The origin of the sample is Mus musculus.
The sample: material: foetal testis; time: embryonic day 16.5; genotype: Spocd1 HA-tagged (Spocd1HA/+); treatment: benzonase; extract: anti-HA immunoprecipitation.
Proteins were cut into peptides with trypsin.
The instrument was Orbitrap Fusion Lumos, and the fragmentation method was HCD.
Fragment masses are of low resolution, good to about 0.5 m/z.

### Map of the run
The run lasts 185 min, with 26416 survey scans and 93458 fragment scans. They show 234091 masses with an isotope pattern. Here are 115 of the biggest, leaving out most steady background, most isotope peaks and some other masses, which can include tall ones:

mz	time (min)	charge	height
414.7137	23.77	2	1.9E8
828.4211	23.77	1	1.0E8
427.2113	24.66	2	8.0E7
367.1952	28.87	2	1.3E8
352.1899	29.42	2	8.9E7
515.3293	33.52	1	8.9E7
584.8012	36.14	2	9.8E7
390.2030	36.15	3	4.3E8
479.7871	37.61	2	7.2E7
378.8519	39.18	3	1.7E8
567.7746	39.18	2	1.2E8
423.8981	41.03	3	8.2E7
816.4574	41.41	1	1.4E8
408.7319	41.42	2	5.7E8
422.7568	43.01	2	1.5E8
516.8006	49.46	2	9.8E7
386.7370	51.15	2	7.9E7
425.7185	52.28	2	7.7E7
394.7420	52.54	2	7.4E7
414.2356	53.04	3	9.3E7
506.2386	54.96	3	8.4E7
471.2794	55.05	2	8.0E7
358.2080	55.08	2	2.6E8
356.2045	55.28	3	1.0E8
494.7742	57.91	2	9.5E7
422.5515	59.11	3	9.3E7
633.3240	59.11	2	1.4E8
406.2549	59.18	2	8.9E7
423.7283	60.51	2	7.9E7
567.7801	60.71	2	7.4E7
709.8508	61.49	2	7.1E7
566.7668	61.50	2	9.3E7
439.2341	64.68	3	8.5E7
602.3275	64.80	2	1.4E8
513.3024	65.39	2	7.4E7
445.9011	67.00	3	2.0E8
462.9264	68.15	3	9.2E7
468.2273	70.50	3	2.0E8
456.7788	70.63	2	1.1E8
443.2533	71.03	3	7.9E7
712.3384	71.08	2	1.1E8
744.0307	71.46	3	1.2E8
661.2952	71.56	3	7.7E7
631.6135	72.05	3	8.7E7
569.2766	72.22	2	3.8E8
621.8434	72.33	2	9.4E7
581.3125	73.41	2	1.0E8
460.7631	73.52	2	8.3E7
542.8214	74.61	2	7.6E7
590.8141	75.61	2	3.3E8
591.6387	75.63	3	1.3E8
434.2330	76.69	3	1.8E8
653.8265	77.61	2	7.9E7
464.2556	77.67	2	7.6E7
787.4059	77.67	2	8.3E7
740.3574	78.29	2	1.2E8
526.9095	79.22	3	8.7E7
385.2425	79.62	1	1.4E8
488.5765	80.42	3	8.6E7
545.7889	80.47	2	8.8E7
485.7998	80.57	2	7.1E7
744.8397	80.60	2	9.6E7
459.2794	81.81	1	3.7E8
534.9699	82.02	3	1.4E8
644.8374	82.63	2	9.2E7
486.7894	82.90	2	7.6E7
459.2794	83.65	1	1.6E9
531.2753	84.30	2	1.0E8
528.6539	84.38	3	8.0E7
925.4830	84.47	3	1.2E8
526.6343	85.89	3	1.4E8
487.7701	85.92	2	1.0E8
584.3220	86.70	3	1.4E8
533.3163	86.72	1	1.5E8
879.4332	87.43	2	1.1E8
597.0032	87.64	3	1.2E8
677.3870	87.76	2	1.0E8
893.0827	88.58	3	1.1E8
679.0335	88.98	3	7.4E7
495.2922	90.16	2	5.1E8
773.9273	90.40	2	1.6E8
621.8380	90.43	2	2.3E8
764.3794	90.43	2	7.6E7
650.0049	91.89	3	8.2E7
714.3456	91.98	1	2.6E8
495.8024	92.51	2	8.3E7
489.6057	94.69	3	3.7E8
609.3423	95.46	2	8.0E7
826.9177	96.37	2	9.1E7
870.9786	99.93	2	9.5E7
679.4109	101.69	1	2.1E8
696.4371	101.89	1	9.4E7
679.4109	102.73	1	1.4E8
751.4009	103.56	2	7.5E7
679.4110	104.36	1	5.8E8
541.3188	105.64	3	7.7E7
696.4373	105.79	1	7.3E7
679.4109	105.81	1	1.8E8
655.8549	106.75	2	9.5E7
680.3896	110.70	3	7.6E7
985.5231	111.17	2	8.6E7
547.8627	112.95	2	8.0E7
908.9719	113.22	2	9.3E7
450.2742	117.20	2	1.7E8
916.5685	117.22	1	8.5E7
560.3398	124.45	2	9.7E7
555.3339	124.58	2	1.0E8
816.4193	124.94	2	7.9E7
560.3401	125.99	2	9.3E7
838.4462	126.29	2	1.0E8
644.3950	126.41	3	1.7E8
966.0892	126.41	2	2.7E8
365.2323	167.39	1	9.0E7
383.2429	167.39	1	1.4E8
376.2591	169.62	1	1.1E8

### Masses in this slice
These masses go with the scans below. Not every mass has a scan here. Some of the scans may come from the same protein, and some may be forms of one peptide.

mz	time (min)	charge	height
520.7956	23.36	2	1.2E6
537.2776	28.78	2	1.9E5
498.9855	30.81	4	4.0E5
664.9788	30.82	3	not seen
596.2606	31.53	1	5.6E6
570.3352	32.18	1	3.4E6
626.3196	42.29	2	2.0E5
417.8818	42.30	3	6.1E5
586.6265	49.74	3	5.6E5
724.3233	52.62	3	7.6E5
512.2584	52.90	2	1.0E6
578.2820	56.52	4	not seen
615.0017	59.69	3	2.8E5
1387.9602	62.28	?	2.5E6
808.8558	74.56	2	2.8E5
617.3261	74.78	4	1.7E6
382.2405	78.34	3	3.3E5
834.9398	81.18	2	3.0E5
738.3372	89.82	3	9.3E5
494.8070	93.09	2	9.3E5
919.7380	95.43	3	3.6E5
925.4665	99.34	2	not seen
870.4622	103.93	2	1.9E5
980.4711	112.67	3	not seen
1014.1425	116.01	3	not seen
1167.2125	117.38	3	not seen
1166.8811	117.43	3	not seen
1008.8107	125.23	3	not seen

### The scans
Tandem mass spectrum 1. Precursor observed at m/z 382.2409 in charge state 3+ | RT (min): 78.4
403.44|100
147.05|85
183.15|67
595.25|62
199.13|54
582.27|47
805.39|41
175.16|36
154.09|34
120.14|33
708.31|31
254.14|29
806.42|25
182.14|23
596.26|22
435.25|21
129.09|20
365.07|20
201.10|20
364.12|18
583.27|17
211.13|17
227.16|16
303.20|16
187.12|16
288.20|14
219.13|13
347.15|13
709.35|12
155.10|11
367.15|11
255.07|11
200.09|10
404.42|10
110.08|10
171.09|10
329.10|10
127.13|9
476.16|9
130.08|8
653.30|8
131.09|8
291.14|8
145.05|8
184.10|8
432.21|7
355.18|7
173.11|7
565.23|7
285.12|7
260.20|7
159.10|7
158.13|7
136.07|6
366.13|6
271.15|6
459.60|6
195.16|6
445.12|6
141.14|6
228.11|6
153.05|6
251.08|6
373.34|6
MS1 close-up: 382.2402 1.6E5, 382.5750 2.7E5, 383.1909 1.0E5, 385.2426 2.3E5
What each peak is:
y1+: 175.16
y2+: 303.20
y3+: 432.21
y4+: 595.25
y5+: 708.31
y5++: 355.18
y6+: 805.39
y6++: 403.44
b2+: 227.16
b4++: 219.13
y1-NH3+: 158.13
y2-H2O+: 285.12
a2+: 199.13
Y immonium: 136.07
y4+ M+1: 596.26
y5+ M+1: 709.35
y6+ M+1: 806.42
Putative IDs:
* LIIPIYEKR (prob. 0.99)

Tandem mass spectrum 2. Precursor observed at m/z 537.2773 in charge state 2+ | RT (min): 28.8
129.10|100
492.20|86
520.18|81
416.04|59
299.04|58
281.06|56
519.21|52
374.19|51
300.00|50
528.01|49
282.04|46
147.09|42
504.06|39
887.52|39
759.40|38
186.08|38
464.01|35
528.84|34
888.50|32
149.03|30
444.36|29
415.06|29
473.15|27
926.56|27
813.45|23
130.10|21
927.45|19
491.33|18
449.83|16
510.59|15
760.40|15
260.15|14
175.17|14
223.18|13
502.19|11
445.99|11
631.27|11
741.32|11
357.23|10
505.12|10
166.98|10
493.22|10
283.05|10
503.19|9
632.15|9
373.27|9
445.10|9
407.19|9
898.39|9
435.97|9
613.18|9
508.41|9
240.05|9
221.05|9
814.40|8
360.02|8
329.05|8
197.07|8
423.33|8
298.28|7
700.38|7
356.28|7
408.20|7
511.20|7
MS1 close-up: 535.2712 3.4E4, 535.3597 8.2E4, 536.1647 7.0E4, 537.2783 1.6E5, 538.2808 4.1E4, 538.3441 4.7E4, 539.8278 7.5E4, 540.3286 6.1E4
What each peak is:
y1+: 147.09
y3+: 374.19
b6+: 700.38
b7+: 813.45
y1-H2O+: 129.10
y3-H2O+: 356.28
y3-NH3+: 357.23
y8-H2O+: 926.56
b2-H2O+: 240.05
precursor-H2O++: 528.01
b7+ M+1: 814.40
Putative IDs:
* EQLAEELNK (prob. 0.45)
* QPSEEEIIK at M+1 (prob. 0.20)
* GKEDEGTPIK (prob. 0.15)
Different peptides fit this precursor.

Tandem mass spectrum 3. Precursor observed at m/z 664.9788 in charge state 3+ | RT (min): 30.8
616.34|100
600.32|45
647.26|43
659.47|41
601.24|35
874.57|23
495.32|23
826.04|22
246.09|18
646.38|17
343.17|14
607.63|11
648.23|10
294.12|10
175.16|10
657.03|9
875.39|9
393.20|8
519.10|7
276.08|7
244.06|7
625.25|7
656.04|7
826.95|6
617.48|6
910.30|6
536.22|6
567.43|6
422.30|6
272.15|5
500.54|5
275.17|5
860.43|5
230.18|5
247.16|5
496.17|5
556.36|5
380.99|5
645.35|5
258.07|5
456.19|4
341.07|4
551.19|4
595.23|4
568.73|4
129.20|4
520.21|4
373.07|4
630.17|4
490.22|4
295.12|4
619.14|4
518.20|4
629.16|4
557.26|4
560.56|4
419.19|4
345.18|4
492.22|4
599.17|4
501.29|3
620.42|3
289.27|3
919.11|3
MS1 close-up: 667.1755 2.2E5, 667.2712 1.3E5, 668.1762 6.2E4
What each peak is:
y1+: 175.16
y2+: 246.09
y10++: 495.32
y17++: 826.04
y19++: 919.11
b3+: 343.17
b7-H2O+: 647.26
b18++ or y18-H2O++: 874.57
b7-H2O+ M+1: 648.23
Putative IDs:
* RADGPPASHDGGDRSAAEAR (prob. 0.90)

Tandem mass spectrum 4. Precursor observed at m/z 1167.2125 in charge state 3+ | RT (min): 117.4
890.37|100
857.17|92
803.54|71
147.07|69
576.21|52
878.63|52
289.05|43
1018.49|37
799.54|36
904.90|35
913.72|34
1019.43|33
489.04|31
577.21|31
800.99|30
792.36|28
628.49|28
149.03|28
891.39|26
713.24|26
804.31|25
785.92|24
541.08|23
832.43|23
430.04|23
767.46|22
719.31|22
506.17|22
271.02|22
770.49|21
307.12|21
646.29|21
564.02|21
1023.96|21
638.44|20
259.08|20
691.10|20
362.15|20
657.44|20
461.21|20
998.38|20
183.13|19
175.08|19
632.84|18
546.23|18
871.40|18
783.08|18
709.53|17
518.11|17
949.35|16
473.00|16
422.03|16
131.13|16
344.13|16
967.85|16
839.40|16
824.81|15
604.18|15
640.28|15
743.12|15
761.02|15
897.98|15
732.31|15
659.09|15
What each peak is:
y1+: 175.08
y2+: 289.05
y4+: 489.04
y5+: 576.21
y7+: 803.54
y8+: 890.37
y9+: 1018.49
b3+: 362.15
b6+: 691.10
b8+: 949.35
b11++: 646.29
b13++: 792.36
b14++: 857.17
b15++: 913.72
y8+ M+1: 891.39
Putative IDs:
* NSC[+57.0215]ISEEERDAYEELLTQAEIQSNISTVNR at M+1 (prob. 0.80)

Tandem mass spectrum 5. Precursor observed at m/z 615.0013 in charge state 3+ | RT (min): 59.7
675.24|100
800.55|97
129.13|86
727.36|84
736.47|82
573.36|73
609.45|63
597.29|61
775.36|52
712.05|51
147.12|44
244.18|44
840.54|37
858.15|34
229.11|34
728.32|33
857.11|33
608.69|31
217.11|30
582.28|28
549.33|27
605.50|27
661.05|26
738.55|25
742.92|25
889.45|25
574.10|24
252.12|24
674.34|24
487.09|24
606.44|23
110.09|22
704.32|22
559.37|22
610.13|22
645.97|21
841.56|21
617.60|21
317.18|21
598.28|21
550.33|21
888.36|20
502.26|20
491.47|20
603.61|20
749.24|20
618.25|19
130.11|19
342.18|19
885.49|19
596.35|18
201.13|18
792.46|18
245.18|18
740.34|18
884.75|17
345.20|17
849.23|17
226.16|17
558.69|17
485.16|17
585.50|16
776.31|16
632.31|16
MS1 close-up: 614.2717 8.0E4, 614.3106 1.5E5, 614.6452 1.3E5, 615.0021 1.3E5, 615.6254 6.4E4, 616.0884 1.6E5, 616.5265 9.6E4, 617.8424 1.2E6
What each peak is:
y1+: 147.12
y3+: 317.18
y5+: 559.37
y6+: 674.34
y7+: 775.36
y8+: 889.45
y9++: 502.26
y10++: 558.69
y13++: 736.47
y13+++: 491.47
y16++: 858.15
b5+: 485.16
b7+: 727.36
b8+: 840.54
b11++: 585.50
y1-H2O+: 129.13
b3-NH3+: 226.16
b6-H2O+: 596.35
b16++ or y16-H2O++: 849.23
b7+ M+1: 728.32
y7+ M+1: 776.31
b8+ M+1: 841.56
Putative IDs:
* KGGEIEILNNTDNKGIK (prob. 0.99)

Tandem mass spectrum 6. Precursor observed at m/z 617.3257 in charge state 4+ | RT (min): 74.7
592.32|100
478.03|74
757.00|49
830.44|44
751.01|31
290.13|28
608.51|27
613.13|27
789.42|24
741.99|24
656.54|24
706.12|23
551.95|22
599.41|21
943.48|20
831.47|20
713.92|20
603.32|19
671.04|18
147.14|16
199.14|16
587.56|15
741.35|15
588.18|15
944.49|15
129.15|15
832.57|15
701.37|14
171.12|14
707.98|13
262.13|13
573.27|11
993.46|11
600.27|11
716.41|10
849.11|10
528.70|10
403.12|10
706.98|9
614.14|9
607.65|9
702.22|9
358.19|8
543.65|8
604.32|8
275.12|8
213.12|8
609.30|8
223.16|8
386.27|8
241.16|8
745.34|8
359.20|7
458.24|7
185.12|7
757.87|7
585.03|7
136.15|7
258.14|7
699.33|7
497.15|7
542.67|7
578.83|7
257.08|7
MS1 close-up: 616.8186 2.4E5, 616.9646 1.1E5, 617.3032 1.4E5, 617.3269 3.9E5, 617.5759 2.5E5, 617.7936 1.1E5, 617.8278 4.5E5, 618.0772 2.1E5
What each peak is:
y1+: 147.14
y2+: 275.12
y8++: 478.03
y11++: 656.54
y12++: 706.12
y13++: 741.35
y15++: 849.11
y18+++: 671.04
y19+++: 713.92
y21+++: 789.42
b2+: 199.14
b10++: 528.70
b13++: 699.33
y1-H2O+: 129.15
y2-H2O+: 257.08
y2-NH3+: 258.14
a2+: 171.12
b14++ or y20+++: 757.00
precursor-H2O++++: 613.13
Putative IDs:
* TPEEGKQSQAVIEDARLPLEQK (prob. 0.99)

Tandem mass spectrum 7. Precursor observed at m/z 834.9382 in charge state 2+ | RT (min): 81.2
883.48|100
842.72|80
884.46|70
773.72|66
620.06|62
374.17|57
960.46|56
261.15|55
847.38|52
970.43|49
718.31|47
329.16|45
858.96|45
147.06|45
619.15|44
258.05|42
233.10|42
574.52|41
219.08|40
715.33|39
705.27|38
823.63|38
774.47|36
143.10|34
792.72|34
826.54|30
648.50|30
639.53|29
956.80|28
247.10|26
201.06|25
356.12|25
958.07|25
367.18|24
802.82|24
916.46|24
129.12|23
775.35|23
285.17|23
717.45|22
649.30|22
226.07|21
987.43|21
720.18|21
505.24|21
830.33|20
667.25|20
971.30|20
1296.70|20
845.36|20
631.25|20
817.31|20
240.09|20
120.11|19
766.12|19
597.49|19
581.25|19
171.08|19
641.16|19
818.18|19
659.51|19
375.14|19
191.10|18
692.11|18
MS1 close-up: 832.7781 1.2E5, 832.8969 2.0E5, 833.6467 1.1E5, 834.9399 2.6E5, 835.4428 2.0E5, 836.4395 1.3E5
What each peak is:
y7+: 715.33
y9+: 883.48
y10+: 970.43
y14++: 620.06
y15++: 648.50
y16++: 705.27
b2+: 261.15
b3+: 374.17
y15-H2O++: 639.53
b3-H2O+: 356.12
a1+: 120.11
a2+: 233.10
b3+ M+1: 375.14
y9+ M+1: 884.46
y10+ M+1: 971.30
Putative IDs:
* M[+15.9949]LLGPGGGSPAPATSLAR (prob. 0.90)

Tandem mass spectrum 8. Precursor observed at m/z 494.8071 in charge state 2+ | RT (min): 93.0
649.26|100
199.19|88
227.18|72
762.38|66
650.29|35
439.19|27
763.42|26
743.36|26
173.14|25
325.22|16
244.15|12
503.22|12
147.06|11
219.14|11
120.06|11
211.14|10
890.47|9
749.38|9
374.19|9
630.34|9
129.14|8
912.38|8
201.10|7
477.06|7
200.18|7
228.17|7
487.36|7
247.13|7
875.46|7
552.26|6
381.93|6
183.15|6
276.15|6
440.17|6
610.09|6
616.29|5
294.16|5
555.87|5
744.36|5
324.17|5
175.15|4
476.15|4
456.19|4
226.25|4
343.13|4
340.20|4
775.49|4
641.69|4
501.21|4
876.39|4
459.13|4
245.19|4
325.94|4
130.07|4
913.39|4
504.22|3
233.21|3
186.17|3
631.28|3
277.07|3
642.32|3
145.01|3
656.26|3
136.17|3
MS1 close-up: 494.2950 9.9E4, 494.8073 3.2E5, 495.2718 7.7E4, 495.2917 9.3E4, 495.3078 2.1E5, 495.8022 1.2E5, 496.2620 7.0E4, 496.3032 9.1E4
Against scan 1, this peptide measures about 156.10 Da lighter. Recurring here: scan 1's b2+. Shifted by that mass: that scan's y2+ to 147.06 (y1+ here), y3+ to 276.15 (y2+ here), y4+ to 439.19 (y3+ here), y5+ to 552.26 (y4+ here), y6+ to 649.26 (y5+ here).
What each peak is:
y1+: 147.06
y2+: 276.15
y3+: 439.19
y4+: 552.26
y5+: 649.26
y5++: 325.22
y6+: 762.38
y7+: 875.46
b2+: 227.18
b3+: 340.20
y1-H2O+: 129.14
a2+: 199.19
Y immonium: 136.17
y3+ M+1: 440.17
y5+ M+1: 650.29
y6+ M+1: 763.42
y7+ M+1: 876.39
Putative IDs:
* LIIPIYEK (prob. 0.99)

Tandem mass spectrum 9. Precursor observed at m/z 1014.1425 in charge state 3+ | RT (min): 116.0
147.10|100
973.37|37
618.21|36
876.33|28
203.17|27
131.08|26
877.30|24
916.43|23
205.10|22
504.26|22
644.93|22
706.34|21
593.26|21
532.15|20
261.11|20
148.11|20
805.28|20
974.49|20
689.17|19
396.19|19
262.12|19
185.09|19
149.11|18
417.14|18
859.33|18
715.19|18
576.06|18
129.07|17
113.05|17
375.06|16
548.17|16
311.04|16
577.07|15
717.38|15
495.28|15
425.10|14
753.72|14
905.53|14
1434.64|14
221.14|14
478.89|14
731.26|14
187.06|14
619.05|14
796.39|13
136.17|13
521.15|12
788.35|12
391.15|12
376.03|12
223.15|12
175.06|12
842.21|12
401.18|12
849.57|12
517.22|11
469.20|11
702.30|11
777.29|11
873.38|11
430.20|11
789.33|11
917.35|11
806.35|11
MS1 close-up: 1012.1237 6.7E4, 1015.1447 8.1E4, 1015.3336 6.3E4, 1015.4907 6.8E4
What each peak is:
y1+: 175.06
y3+: 417.14
y4+: 504.26
y5+: 618.21
y6+: 731.26
y7+: 859.33
y7++: 430.20
y8+: 916.43
b2+: 311.04
b3+: 425.10
b5+: 593.26
b6+: 706.34
b7+: 805.28
b8+: 876.33
b2-H2O++: 147.10
b6-NH3+: 689.17
a7+: 777.29
y9+ or b9+: 973.37
y5+ M+1: 619.05
b7+ M+1: 806.35
y8+ M+1: 917.35
Putative IDs:
* YM[+15.9949]NPAIVAPDGFDIIDM[+15.9949]TAGGQINSNQR (prob. 0.99)

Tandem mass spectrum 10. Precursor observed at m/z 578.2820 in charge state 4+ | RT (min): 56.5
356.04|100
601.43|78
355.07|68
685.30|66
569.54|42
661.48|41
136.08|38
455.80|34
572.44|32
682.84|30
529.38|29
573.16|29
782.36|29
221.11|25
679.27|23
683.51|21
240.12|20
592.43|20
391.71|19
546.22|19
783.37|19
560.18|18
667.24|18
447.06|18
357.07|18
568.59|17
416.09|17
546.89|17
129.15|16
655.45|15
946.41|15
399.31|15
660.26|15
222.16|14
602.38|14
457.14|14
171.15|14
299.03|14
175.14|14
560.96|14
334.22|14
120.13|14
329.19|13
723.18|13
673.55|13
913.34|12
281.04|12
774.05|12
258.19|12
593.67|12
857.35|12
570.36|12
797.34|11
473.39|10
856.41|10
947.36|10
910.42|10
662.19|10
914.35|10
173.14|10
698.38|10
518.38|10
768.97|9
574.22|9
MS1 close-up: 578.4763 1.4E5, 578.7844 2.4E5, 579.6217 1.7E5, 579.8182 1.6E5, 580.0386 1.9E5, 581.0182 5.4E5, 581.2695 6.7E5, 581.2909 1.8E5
What each peak is:
y1+: 175.14
y4+: 473.39
y6+: 667.24
y7+: 782.36
y8+: 910.42
y9++: 529.38
y11++: 601.43
y12++: 682.84
y14++: 768.97
y18+++: 661.48
y19+++: 685.30
b3+: 258.19
b4+: 329.19
b10+: 946.41
b3-H2O+: 240.12
b9-H2O+: 857.35
b5+ or y3+: 416.09
y12+++ or y8++: 455.80
y5-H2O+ or y11-H2O++: 592.43
F immonium: 120.13
Y immonium: 136.08
y7+ M+1: 783.37
b10+ M+1: 947.36
Putative IDs:
* GSLASDKDTAYGSFQN[+0.9840]GHGIKR (prob. 0.98)

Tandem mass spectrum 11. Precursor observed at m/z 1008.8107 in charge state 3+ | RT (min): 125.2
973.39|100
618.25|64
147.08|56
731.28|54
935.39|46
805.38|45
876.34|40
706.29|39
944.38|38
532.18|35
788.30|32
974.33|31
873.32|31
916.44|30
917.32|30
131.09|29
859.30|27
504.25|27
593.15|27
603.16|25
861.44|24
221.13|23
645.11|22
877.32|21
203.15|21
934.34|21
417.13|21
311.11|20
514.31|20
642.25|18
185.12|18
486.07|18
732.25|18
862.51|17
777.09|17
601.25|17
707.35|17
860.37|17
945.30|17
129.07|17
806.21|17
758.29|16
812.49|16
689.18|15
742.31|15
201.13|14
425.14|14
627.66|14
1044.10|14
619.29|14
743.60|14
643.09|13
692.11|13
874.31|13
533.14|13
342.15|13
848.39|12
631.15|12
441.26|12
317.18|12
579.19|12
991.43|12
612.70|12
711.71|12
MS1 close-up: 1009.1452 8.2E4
Against scan 9, the neutral mass is about 16.00 Da lighter. Recurring here: scan 9's b6+, b7+, b8+, y3+, y4+, y5+, y6+ and y8+.
What each peak is:
y3+: 417.13
y4+: 504.25
y5+: 618.25
y6+: 731.28
y8+: 916.44
b2+: 311.11
b3+: 425.14
b5+: 593.15
b6+: 706.29
b7+: 805.38
b8+: 876.34
b6-NH3+: 689.18
b7-NH3+: 788.30
a8+: 848.39
y7+ or b8-NH3+: 859.30
y9+ or b9+: 973.39
y5+ M+1: 619.29
b6+ M+1: 707.35
y6+ M+1: 732.25
b7+ M+1: 806.21
b8+ M+1: 877.32
Putative IDs:
* YM[+15.9949]NPAIVAPDGFDIIDMTAGGQINSNQR (prob. 0.99)

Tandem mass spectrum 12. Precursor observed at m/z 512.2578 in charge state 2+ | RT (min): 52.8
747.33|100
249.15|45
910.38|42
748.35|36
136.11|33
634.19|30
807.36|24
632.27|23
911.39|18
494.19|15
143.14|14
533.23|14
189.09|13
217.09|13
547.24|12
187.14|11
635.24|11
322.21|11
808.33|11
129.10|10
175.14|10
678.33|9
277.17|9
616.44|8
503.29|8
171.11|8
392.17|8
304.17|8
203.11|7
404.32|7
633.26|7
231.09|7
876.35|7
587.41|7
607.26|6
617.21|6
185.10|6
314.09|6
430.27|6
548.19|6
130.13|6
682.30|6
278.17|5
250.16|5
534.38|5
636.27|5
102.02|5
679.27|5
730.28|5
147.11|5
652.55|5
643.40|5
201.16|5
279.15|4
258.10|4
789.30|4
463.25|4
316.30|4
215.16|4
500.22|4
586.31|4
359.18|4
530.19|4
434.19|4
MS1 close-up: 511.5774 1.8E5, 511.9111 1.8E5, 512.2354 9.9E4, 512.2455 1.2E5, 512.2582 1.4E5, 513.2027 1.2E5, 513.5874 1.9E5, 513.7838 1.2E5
What each peak is:
y1+: 175.14
y3+: 404.32
y4+: 533.23
y5+: 632.27
y6+: 747.33
y7+: 910.38
b2+: 277.17
b3+: 392.17
a2+: 249.15
a4+: 463.25
precursor-H2O++: 503.29
Y immonium: 136.11
y4+ M+1: 534.38
y5+ M+1: 633.26
y7+ M+1: 911.39
Putative IDs:
* IYDVEQTR (prob. 0.95)

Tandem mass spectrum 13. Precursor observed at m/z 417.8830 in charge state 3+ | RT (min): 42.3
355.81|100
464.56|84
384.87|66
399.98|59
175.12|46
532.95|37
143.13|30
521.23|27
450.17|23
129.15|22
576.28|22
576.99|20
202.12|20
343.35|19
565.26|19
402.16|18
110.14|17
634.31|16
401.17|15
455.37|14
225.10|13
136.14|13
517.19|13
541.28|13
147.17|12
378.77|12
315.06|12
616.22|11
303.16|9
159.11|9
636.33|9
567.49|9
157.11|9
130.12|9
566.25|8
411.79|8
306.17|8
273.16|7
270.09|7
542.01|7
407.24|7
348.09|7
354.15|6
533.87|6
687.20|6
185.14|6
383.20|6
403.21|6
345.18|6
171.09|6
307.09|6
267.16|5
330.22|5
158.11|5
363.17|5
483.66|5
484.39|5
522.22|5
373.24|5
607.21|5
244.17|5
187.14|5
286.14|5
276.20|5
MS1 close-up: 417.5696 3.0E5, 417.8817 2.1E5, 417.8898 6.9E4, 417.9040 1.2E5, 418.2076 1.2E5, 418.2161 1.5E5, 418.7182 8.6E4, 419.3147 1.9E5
What each peak is:
y1+: 175.12
y2+: 303.16
y4+: 565.26
y5+: 636.33
b3+: 315.06
b5+: 517.19
b6+: 616.22
y1-H2O+: 157.11
y2-NH3+: 286.14
b4+ or y3+: 402.16
Y immonium: 136.14
y4+ M+1: 566.25
Putative IDs:
* KGESDVAYVQR (prob. 0.99)

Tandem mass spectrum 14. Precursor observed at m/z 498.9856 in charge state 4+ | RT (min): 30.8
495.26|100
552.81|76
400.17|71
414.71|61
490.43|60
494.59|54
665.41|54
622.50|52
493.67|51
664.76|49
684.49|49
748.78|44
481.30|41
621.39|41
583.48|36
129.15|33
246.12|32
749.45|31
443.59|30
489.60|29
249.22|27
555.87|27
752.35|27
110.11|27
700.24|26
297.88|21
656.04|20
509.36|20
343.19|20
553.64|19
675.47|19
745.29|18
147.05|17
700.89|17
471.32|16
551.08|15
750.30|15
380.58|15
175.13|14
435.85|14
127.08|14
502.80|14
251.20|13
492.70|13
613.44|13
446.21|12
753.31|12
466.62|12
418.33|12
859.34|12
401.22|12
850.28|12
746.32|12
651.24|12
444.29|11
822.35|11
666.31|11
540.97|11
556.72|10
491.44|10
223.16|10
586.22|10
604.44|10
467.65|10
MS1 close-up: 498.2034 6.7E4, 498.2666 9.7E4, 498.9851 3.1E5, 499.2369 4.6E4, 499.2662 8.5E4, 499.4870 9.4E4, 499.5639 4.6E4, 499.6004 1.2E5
Same neutral mass as scan 3, in a different charge state and at about the same time. Recurring here: that scan's b3+, y1+, y2+ and y10++.
What each peak is:
y1+: 175.13
y2+: 246.12
y4+: 446.21
y6+: 604.44
y10++: 495.26
y11++: 552.81
y12++: 621.39
y12+++: 414.71
y13++: 664.76
y14++: 700.24
y15++: 748.78
b3+: 343.19
b4+: 400.17
b5++: 249.22
b6++: 297.88
b8+: 752.35
b10++: 502.80
a1+: 129.15
precursor-H2O++++: 494.59
H immonium: 110.11
b4+ M+1: 401.22
b8+ M+1: 753.31
Putative IDs:
* RADGPPASHDGGDRSAAEAR (prob. 0.99)

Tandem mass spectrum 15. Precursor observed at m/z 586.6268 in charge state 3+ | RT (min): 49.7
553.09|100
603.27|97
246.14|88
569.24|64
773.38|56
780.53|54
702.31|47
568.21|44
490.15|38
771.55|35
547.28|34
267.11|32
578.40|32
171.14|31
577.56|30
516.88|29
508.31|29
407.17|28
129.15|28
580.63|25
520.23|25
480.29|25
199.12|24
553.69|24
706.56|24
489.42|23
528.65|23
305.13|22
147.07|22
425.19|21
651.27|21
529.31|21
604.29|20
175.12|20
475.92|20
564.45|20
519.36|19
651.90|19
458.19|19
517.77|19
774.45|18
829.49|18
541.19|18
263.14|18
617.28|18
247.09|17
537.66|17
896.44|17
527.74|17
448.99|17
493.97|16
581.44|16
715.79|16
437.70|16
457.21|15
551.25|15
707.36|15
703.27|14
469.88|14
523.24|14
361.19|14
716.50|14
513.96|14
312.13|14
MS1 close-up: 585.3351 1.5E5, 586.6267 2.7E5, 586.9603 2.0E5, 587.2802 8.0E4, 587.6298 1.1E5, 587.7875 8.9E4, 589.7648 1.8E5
Against scan 6, this peptide measures about 708.42 Da lighter. Shared peaks include scan 6's b2+ and b10++. Shifted by that mass, divided by the ion's charge: scan 6's y21+++ to 553.09 (y15+++ here).
What each peak is:
y1+: 175.12
y2+: 246.14
y3+: 361.19
y4+: 490.15
y5+: 603.27
y6+: 702.31
y7+: 773.38
y12++: 651.27
y13++: 715.79
y14++: 780.53
y15+++: 553.09
b2+: 199.12
b4+: 457.21
b10++: 528.65
b11++: 578.40
b11-H2O++: 569.24
a2+: 171.14
precursor-H2O+++: 580.63
y5+ M+1: 604.29
y6+ M+1: 703.27
y7+ M+1: 774.45
Putative IDs:
* TPEEGKQSQAVIEDAR (prob. 0.99)

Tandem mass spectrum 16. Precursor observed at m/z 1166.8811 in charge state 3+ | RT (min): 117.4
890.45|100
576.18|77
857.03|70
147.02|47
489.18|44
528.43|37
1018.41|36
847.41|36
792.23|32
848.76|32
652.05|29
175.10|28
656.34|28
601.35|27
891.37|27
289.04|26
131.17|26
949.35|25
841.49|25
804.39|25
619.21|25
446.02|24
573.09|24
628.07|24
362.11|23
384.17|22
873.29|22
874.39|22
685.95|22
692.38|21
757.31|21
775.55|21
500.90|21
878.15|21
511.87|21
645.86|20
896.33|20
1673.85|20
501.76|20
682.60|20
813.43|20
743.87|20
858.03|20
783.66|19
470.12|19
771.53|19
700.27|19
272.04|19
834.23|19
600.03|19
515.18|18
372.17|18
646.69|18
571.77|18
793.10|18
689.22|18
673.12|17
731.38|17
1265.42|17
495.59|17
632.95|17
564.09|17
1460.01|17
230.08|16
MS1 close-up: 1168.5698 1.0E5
What each peak is:
y1+: 175.10
y2+: 289.04
y4+: 489.18
y5+: 576.18
y6+: 689.22
y8+: 890.45
y9+: 1018.41
y15+: 1673.85
b3+: 362.11
b8+: 949.35
b14++: 857.03
y2-NH3+: 272.04
y8-NH3+: 873.29
b6-H2O+: 673.12
b13++ or a7+: 792.23
y8+ M+1: 891.37
Putative IDs:
* NSC[+57.0215]ISEEERDAYEELLTQAEIQSNISTVNR (prob. 0.90)

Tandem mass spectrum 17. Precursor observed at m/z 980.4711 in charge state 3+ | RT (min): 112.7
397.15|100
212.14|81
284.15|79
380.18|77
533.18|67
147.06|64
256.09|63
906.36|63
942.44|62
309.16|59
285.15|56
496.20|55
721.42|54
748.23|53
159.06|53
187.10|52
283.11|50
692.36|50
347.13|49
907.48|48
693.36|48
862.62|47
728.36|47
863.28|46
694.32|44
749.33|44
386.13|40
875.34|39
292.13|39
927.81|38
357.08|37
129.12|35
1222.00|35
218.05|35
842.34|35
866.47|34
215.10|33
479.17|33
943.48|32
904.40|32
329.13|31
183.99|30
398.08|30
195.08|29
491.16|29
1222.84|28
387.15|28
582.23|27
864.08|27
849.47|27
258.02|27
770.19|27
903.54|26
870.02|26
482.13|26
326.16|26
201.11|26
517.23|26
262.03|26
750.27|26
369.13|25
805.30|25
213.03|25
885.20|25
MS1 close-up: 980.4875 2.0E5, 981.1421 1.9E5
What each peak is:
y1+: 147.06
y2+: 218.05
y3+: 347.13
y4+: 533.18
y7+: 903.54
y12++: 770.19
y14++: 870.02
y15++: 927.81
y20++: 1222.00
b2+: 212.14
b3+: 326.16
b4+: 397.15
b5+: 496.20
y2-NH3+: 201.11
b2-NH3+: 195.08
b7-H2O+: 692.36
a2+: 183.99
a4+: 369.13
W immonium: 159.06
b4+ M+1: 398.08
Putative IDs:
* NPNAVLTC[+57.0215]VDDSLSQEYQKELWEAK at M+2 (prob. 0.98)

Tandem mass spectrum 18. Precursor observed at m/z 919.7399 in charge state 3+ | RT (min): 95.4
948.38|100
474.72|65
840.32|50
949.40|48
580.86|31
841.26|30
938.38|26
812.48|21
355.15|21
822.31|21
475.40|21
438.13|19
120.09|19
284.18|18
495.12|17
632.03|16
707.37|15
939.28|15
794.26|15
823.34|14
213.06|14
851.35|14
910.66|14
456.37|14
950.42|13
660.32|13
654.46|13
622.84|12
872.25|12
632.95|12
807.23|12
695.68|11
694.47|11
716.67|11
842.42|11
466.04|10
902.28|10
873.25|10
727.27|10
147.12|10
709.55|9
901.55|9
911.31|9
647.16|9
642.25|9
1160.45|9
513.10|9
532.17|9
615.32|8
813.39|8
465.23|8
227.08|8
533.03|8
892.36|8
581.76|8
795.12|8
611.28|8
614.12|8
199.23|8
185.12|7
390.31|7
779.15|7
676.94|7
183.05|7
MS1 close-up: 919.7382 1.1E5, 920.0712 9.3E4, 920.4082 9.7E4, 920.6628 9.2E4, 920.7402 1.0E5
What each peak is:
y3+: 390.31
y6+: 707.37
y7+: 794.26
y8+: 851.35
y9+: 948.38
y9++: 474.72
y10++: 532.17
y11+: 1160.45
y11++: 580.86
y12++: 654.46
y18++: 910.66
b8+: 938.38
b11++: 611.28
y18-H2O++: 901.55
b2-H2O+: 227.08
b6-H3PO4+: 614.12
b7-H3PO4+: 727.27
b7-H2O+: 807.23
b8-H3PO4+: 840.32
b14-H3PO4++: 676.94
F immonium: 120.09
y7+ M+1: 795.12
b8-H3PO4+ M+1: 841.26
b8+ M+1: 939.28
y9+ M+1: 949.40
Putative IDs:
* EDS[+79.9663]RGSLIPEGATGFPDPGSTSENTR (prob. 0.60)
* EDSRGS[+79.9663]LIPEGATGFPDPGSTSENTR (prob. 0.35)
The site of the modification is ambiguous.

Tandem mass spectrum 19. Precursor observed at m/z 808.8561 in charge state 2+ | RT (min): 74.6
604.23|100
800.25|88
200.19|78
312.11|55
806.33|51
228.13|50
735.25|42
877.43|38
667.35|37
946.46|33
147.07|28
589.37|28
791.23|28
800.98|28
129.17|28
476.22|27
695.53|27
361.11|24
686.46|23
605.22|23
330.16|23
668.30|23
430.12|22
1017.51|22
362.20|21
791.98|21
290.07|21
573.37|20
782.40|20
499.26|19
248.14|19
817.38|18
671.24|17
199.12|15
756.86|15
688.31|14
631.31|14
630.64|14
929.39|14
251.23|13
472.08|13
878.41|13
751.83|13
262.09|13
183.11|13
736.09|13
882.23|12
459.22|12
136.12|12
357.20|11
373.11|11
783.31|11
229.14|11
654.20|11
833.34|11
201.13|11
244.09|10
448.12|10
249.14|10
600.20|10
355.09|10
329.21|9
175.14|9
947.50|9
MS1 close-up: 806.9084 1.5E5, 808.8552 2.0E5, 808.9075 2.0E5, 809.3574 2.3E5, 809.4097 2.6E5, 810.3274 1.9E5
What each peak is:
y1+: 175.14
y2+: 262.09
y6+: 604.23
y7+: 735.25
y8+: 806.33
y9+: 877.43
b3+: 330.16
b8+: 882.23
y2-H2O+: 244.09
b2-H2O+: 199.12
b3-H2O+: 312.11
Y immonium: 136.12
y6+ M+1: 605.22
y7+ M+1: 736.09
y9+ M+1: 878.41
Putative IDs:
* DTLYSC[+57.0215]AAMPSSASR (prob. 0.99)

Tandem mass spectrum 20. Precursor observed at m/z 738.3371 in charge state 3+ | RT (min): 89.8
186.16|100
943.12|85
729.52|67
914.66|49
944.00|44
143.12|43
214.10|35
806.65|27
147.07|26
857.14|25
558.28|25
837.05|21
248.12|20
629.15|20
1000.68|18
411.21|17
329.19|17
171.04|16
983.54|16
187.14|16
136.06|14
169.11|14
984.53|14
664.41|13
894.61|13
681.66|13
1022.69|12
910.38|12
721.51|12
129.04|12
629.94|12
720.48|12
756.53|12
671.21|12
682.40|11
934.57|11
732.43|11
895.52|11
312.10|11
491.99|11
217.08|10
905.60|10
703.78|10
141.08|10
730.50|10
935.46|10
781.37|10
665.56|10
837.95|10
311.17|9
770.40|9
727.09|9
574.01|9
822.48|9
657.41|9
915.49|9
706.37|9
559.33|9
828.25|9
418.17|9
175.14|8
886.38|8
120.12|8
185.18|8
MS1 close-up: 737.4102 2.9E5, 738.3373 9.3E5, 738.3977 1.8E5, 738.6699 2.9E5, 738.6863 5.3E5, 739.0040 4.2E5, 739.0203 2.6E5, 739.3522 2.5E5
What each peak is:
y1+: 147.07
y2+: 248.12
y3+: 411.21
y4+: 558.28
y6+: 770.40
y10++: 657.41
y11++: 721.51
y13++: 837.05
y14++: 894.61
y15++: 943.12
y16++: 1000.68
b2+: 214.10
b3+: 329.19
b16++: 983.54
b3-H2O+: 311.17
b3-NH3+: 312.10
a2+: 186.16
precursor-H2O+++: 732.43
F immonium: 120.12
Y immonium: 136.06
y4+ M+1: 559.33
Putative IDs:
* NVDPDC[+57.0215]AQHYQDVLFYTK (prob. 0.99)

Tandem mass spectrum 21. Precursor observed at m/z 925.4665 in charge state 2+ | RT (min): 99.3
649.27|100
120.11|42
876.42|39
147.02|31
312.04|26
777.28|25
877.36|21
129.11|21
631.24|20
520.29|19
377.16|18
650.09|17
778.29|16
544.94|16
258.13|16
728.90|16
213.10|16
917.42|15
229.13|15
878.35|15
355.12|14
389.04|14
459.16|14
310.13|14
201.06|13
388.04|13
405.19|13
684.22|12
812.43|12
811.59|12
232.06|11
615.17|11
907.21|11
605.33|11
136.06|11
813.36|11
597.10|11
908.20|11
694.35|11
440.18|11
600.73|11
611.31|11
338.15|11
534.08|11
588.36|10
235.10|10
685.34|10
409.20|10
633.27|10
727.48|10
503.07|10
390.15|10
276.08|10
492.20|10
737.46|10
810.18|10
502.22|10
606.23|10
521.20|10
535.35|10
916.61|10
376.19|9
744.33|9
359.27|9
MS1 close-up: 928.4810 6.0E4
What each peak is:
y1+: 147.02
y2+: 276.08
y3+: 405.19
y5+: 649.27
y6+: 777.28
y7+: 876.42
y9++: 544.94
y12++: 694.35
y14++: 811.59
b2+: 229.13
b3+: 376.19
b5+: 520.29
b6+: 633.27
y1-H2O+: 129.11
y2-H2O+: 258.13
y5-H2O+: 631.24
b5-H2O+: 502.22
b6-H2O+: 615.17
b7-H2O+: 744.33
a2+: 201.06
a5+: 492.20
a6+: 605.33
precursor-H2O++: 916.61
F immonium: 120.11
y5+ M+1: 650.09
y6+ M+1: 778.29
y7+ M+1: 877.36
Putative IDs:
* LDFSGIEPDVKPFEEK (prob. 0.99)

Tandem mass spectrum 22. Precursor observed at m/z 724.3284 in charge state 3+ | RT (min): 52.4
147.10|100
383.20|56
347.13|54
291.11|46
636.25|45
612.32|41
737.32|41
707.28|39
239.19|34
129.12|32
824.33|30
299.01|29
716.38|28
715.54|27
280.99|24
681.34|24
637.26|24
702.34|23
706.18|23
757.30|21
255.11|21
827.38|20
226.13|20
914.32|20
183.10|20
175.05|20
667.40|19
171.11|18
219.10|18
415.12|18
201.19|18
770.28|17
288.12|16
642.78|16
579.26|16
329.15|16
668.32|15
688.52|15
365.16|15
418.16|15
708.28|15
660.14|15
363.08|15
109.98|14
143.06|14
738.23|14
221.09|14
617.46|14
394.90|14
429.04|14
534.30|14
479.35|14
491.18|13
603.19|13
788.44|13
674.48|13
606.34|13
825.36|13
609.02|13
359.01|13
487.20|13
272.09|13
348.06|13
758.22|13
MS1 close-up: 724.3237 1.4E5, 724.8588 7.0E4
What each peak is: no ion series assigned
Putative IDs: unidentified

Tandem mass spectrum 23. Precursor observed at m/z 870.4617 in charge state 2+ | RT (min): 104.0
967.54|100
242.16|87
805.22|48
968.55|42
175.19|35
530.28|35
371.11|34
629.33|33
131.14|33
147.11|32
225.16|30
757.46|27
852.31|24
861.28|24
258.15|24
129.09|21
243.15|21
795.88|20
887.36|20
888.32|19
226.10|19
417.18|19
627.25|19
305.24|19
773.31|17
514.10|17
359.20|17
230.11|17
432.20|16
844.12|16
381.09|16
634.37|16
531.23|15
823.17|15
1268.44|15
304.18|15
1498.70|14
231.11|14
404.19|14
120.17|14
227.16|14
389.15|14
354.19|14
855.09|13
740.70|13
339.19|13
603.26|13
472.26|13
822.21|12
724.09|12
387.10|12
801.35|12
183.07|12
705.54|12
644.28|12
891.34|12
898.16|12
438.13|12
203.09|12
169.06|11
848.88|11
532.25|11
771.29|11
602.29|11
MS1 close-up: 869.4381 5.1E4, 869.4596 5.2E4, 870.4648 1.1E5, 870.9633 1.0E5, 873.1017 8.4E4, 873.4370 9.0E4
What each peak is:
y1+: 175.19
y2+: 304.18
y3+: 417.18
y4+: 530.28
y5+: 629.33
y6+: 757.46
y8+: 967.54
y13+: 1498.70
b2+: 242.16
b3+: 371.11
b4+: 472.26
b6+: 644.28
b7+: 773.31
b2-NH3+: 225.16
b3-NH3+: 354.19
b6-NH3+: 627.25
b8-H2O+: 852.31
precursor-H2O++: 861.28
y4+ M+1: 531.23
y8+ M+1: 968.55
Putative IDs:
* IQETGDEPLQVLIER (prob. 0.99)

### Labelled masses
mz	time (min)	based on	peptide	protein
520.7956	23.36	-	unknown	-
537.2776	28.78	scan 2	EQLAEELNK (only a guess)	Akap9, if the peptide is right
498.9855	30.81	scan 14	RADGPPASHDGGDRSAAEAR	Tbc1d10b
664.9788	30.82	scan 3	RADGPPASHDGGDRSAAEAR	Tbc1d10b
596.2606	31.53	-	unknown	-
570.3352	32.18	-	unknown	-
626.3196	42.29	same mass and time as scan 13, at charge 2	KGESDVAYVQR	Ccdc137
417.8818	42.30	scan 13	KGESDVAYVQR	Ccdc137
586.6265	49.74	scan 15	TPEEGKQSQAVIEDAR	Iqgap2
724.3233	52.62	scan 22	unknown	-
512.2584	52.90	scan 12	IYDVEQTR	Iqgap2
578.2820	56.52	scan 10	GSLASDKDTAYGSFQN[+0.9840]GHGIKR	Dock11
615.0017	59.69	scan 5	KGGEIEILNNTDNKGIK	Iqgap2
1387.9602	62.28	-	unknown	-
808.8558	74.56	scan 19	DTLYSC[+57.0215]AAMPSSASR	Dock11
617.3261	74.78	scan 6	TPEEGKQSQAVIEDARLPLEQK	Iqgap2
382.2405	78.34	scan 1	LIIPIYEKR	Dock11 (or a close relative)
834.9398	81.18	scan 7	M[+15.9949]LLGPGGGSPAPATSLAR	Ccdc137
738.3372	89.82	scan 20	NVDPDC[+57.0215]AQHYQDVLFYTK	a variant or close relative of Iqgap2
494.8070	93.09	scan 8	LIIPIYEK	Dock11 (or a close relative)
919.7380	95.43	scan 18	EDS[+79.9663]RGSLIPEGATGFPDPGSTSENTR (site uncertain)	Dock11
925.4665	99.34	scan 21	LDFSGIEPDVKPFEEK	Dock11
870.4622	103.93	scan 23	IQETGDEPLQVLIER	Akap9
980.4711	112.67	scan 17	NPNAVLTC[+57.0215]VDDSLSQEYQKELWEAK at M+2	Iqgap2
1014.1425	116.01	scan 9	YM[+15.9949]NPAIVAPDGFDIIDM[+15.9949]TAGGQINSNQR	Iqgap2
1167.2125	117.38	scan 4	NSC[+57.0215]ISEEERDAYEELLTQAEIQSNISTVNR at M+1 (uncertain)	Iqgap2, if the peptide is right
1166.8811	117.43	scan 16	NSC[+57.0215]ISEEERDAYEELLTQAEIQSNISTVNR	Iqgap2
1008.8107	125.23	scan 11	YM[+15.9949]NPAIVAPDGFDIIDMTAGGQINSNQR	Iqgap2

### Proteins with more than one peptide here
- Scans 1, 8, 10, 18, 19 and 21: 6 peptides of Dedicator of cytokinesis protein 11 (Dock11, A2AF47). These scans cover residues 347-362, 1185-1199, 1213-1260 and 1721-1729 of its 2073 residues. 2 of the peptides could also come from a close relative.
- Scans 5, 6, 9, 11, 12, 15, 16, 17 and 20: 8 peptides of Ras GTPase-activating-like protein IQGAP2 (Iqgap2, Q3UQ44) or of its close relatives. Scan 4 may belong here too.
- Scans 7 and 13: 2 peptides of Coiled-coil domain-containing protein 137 (Ccdc137, Q8R0K4). These scans cover residues 118-128 and 229-246 of its 290 residues.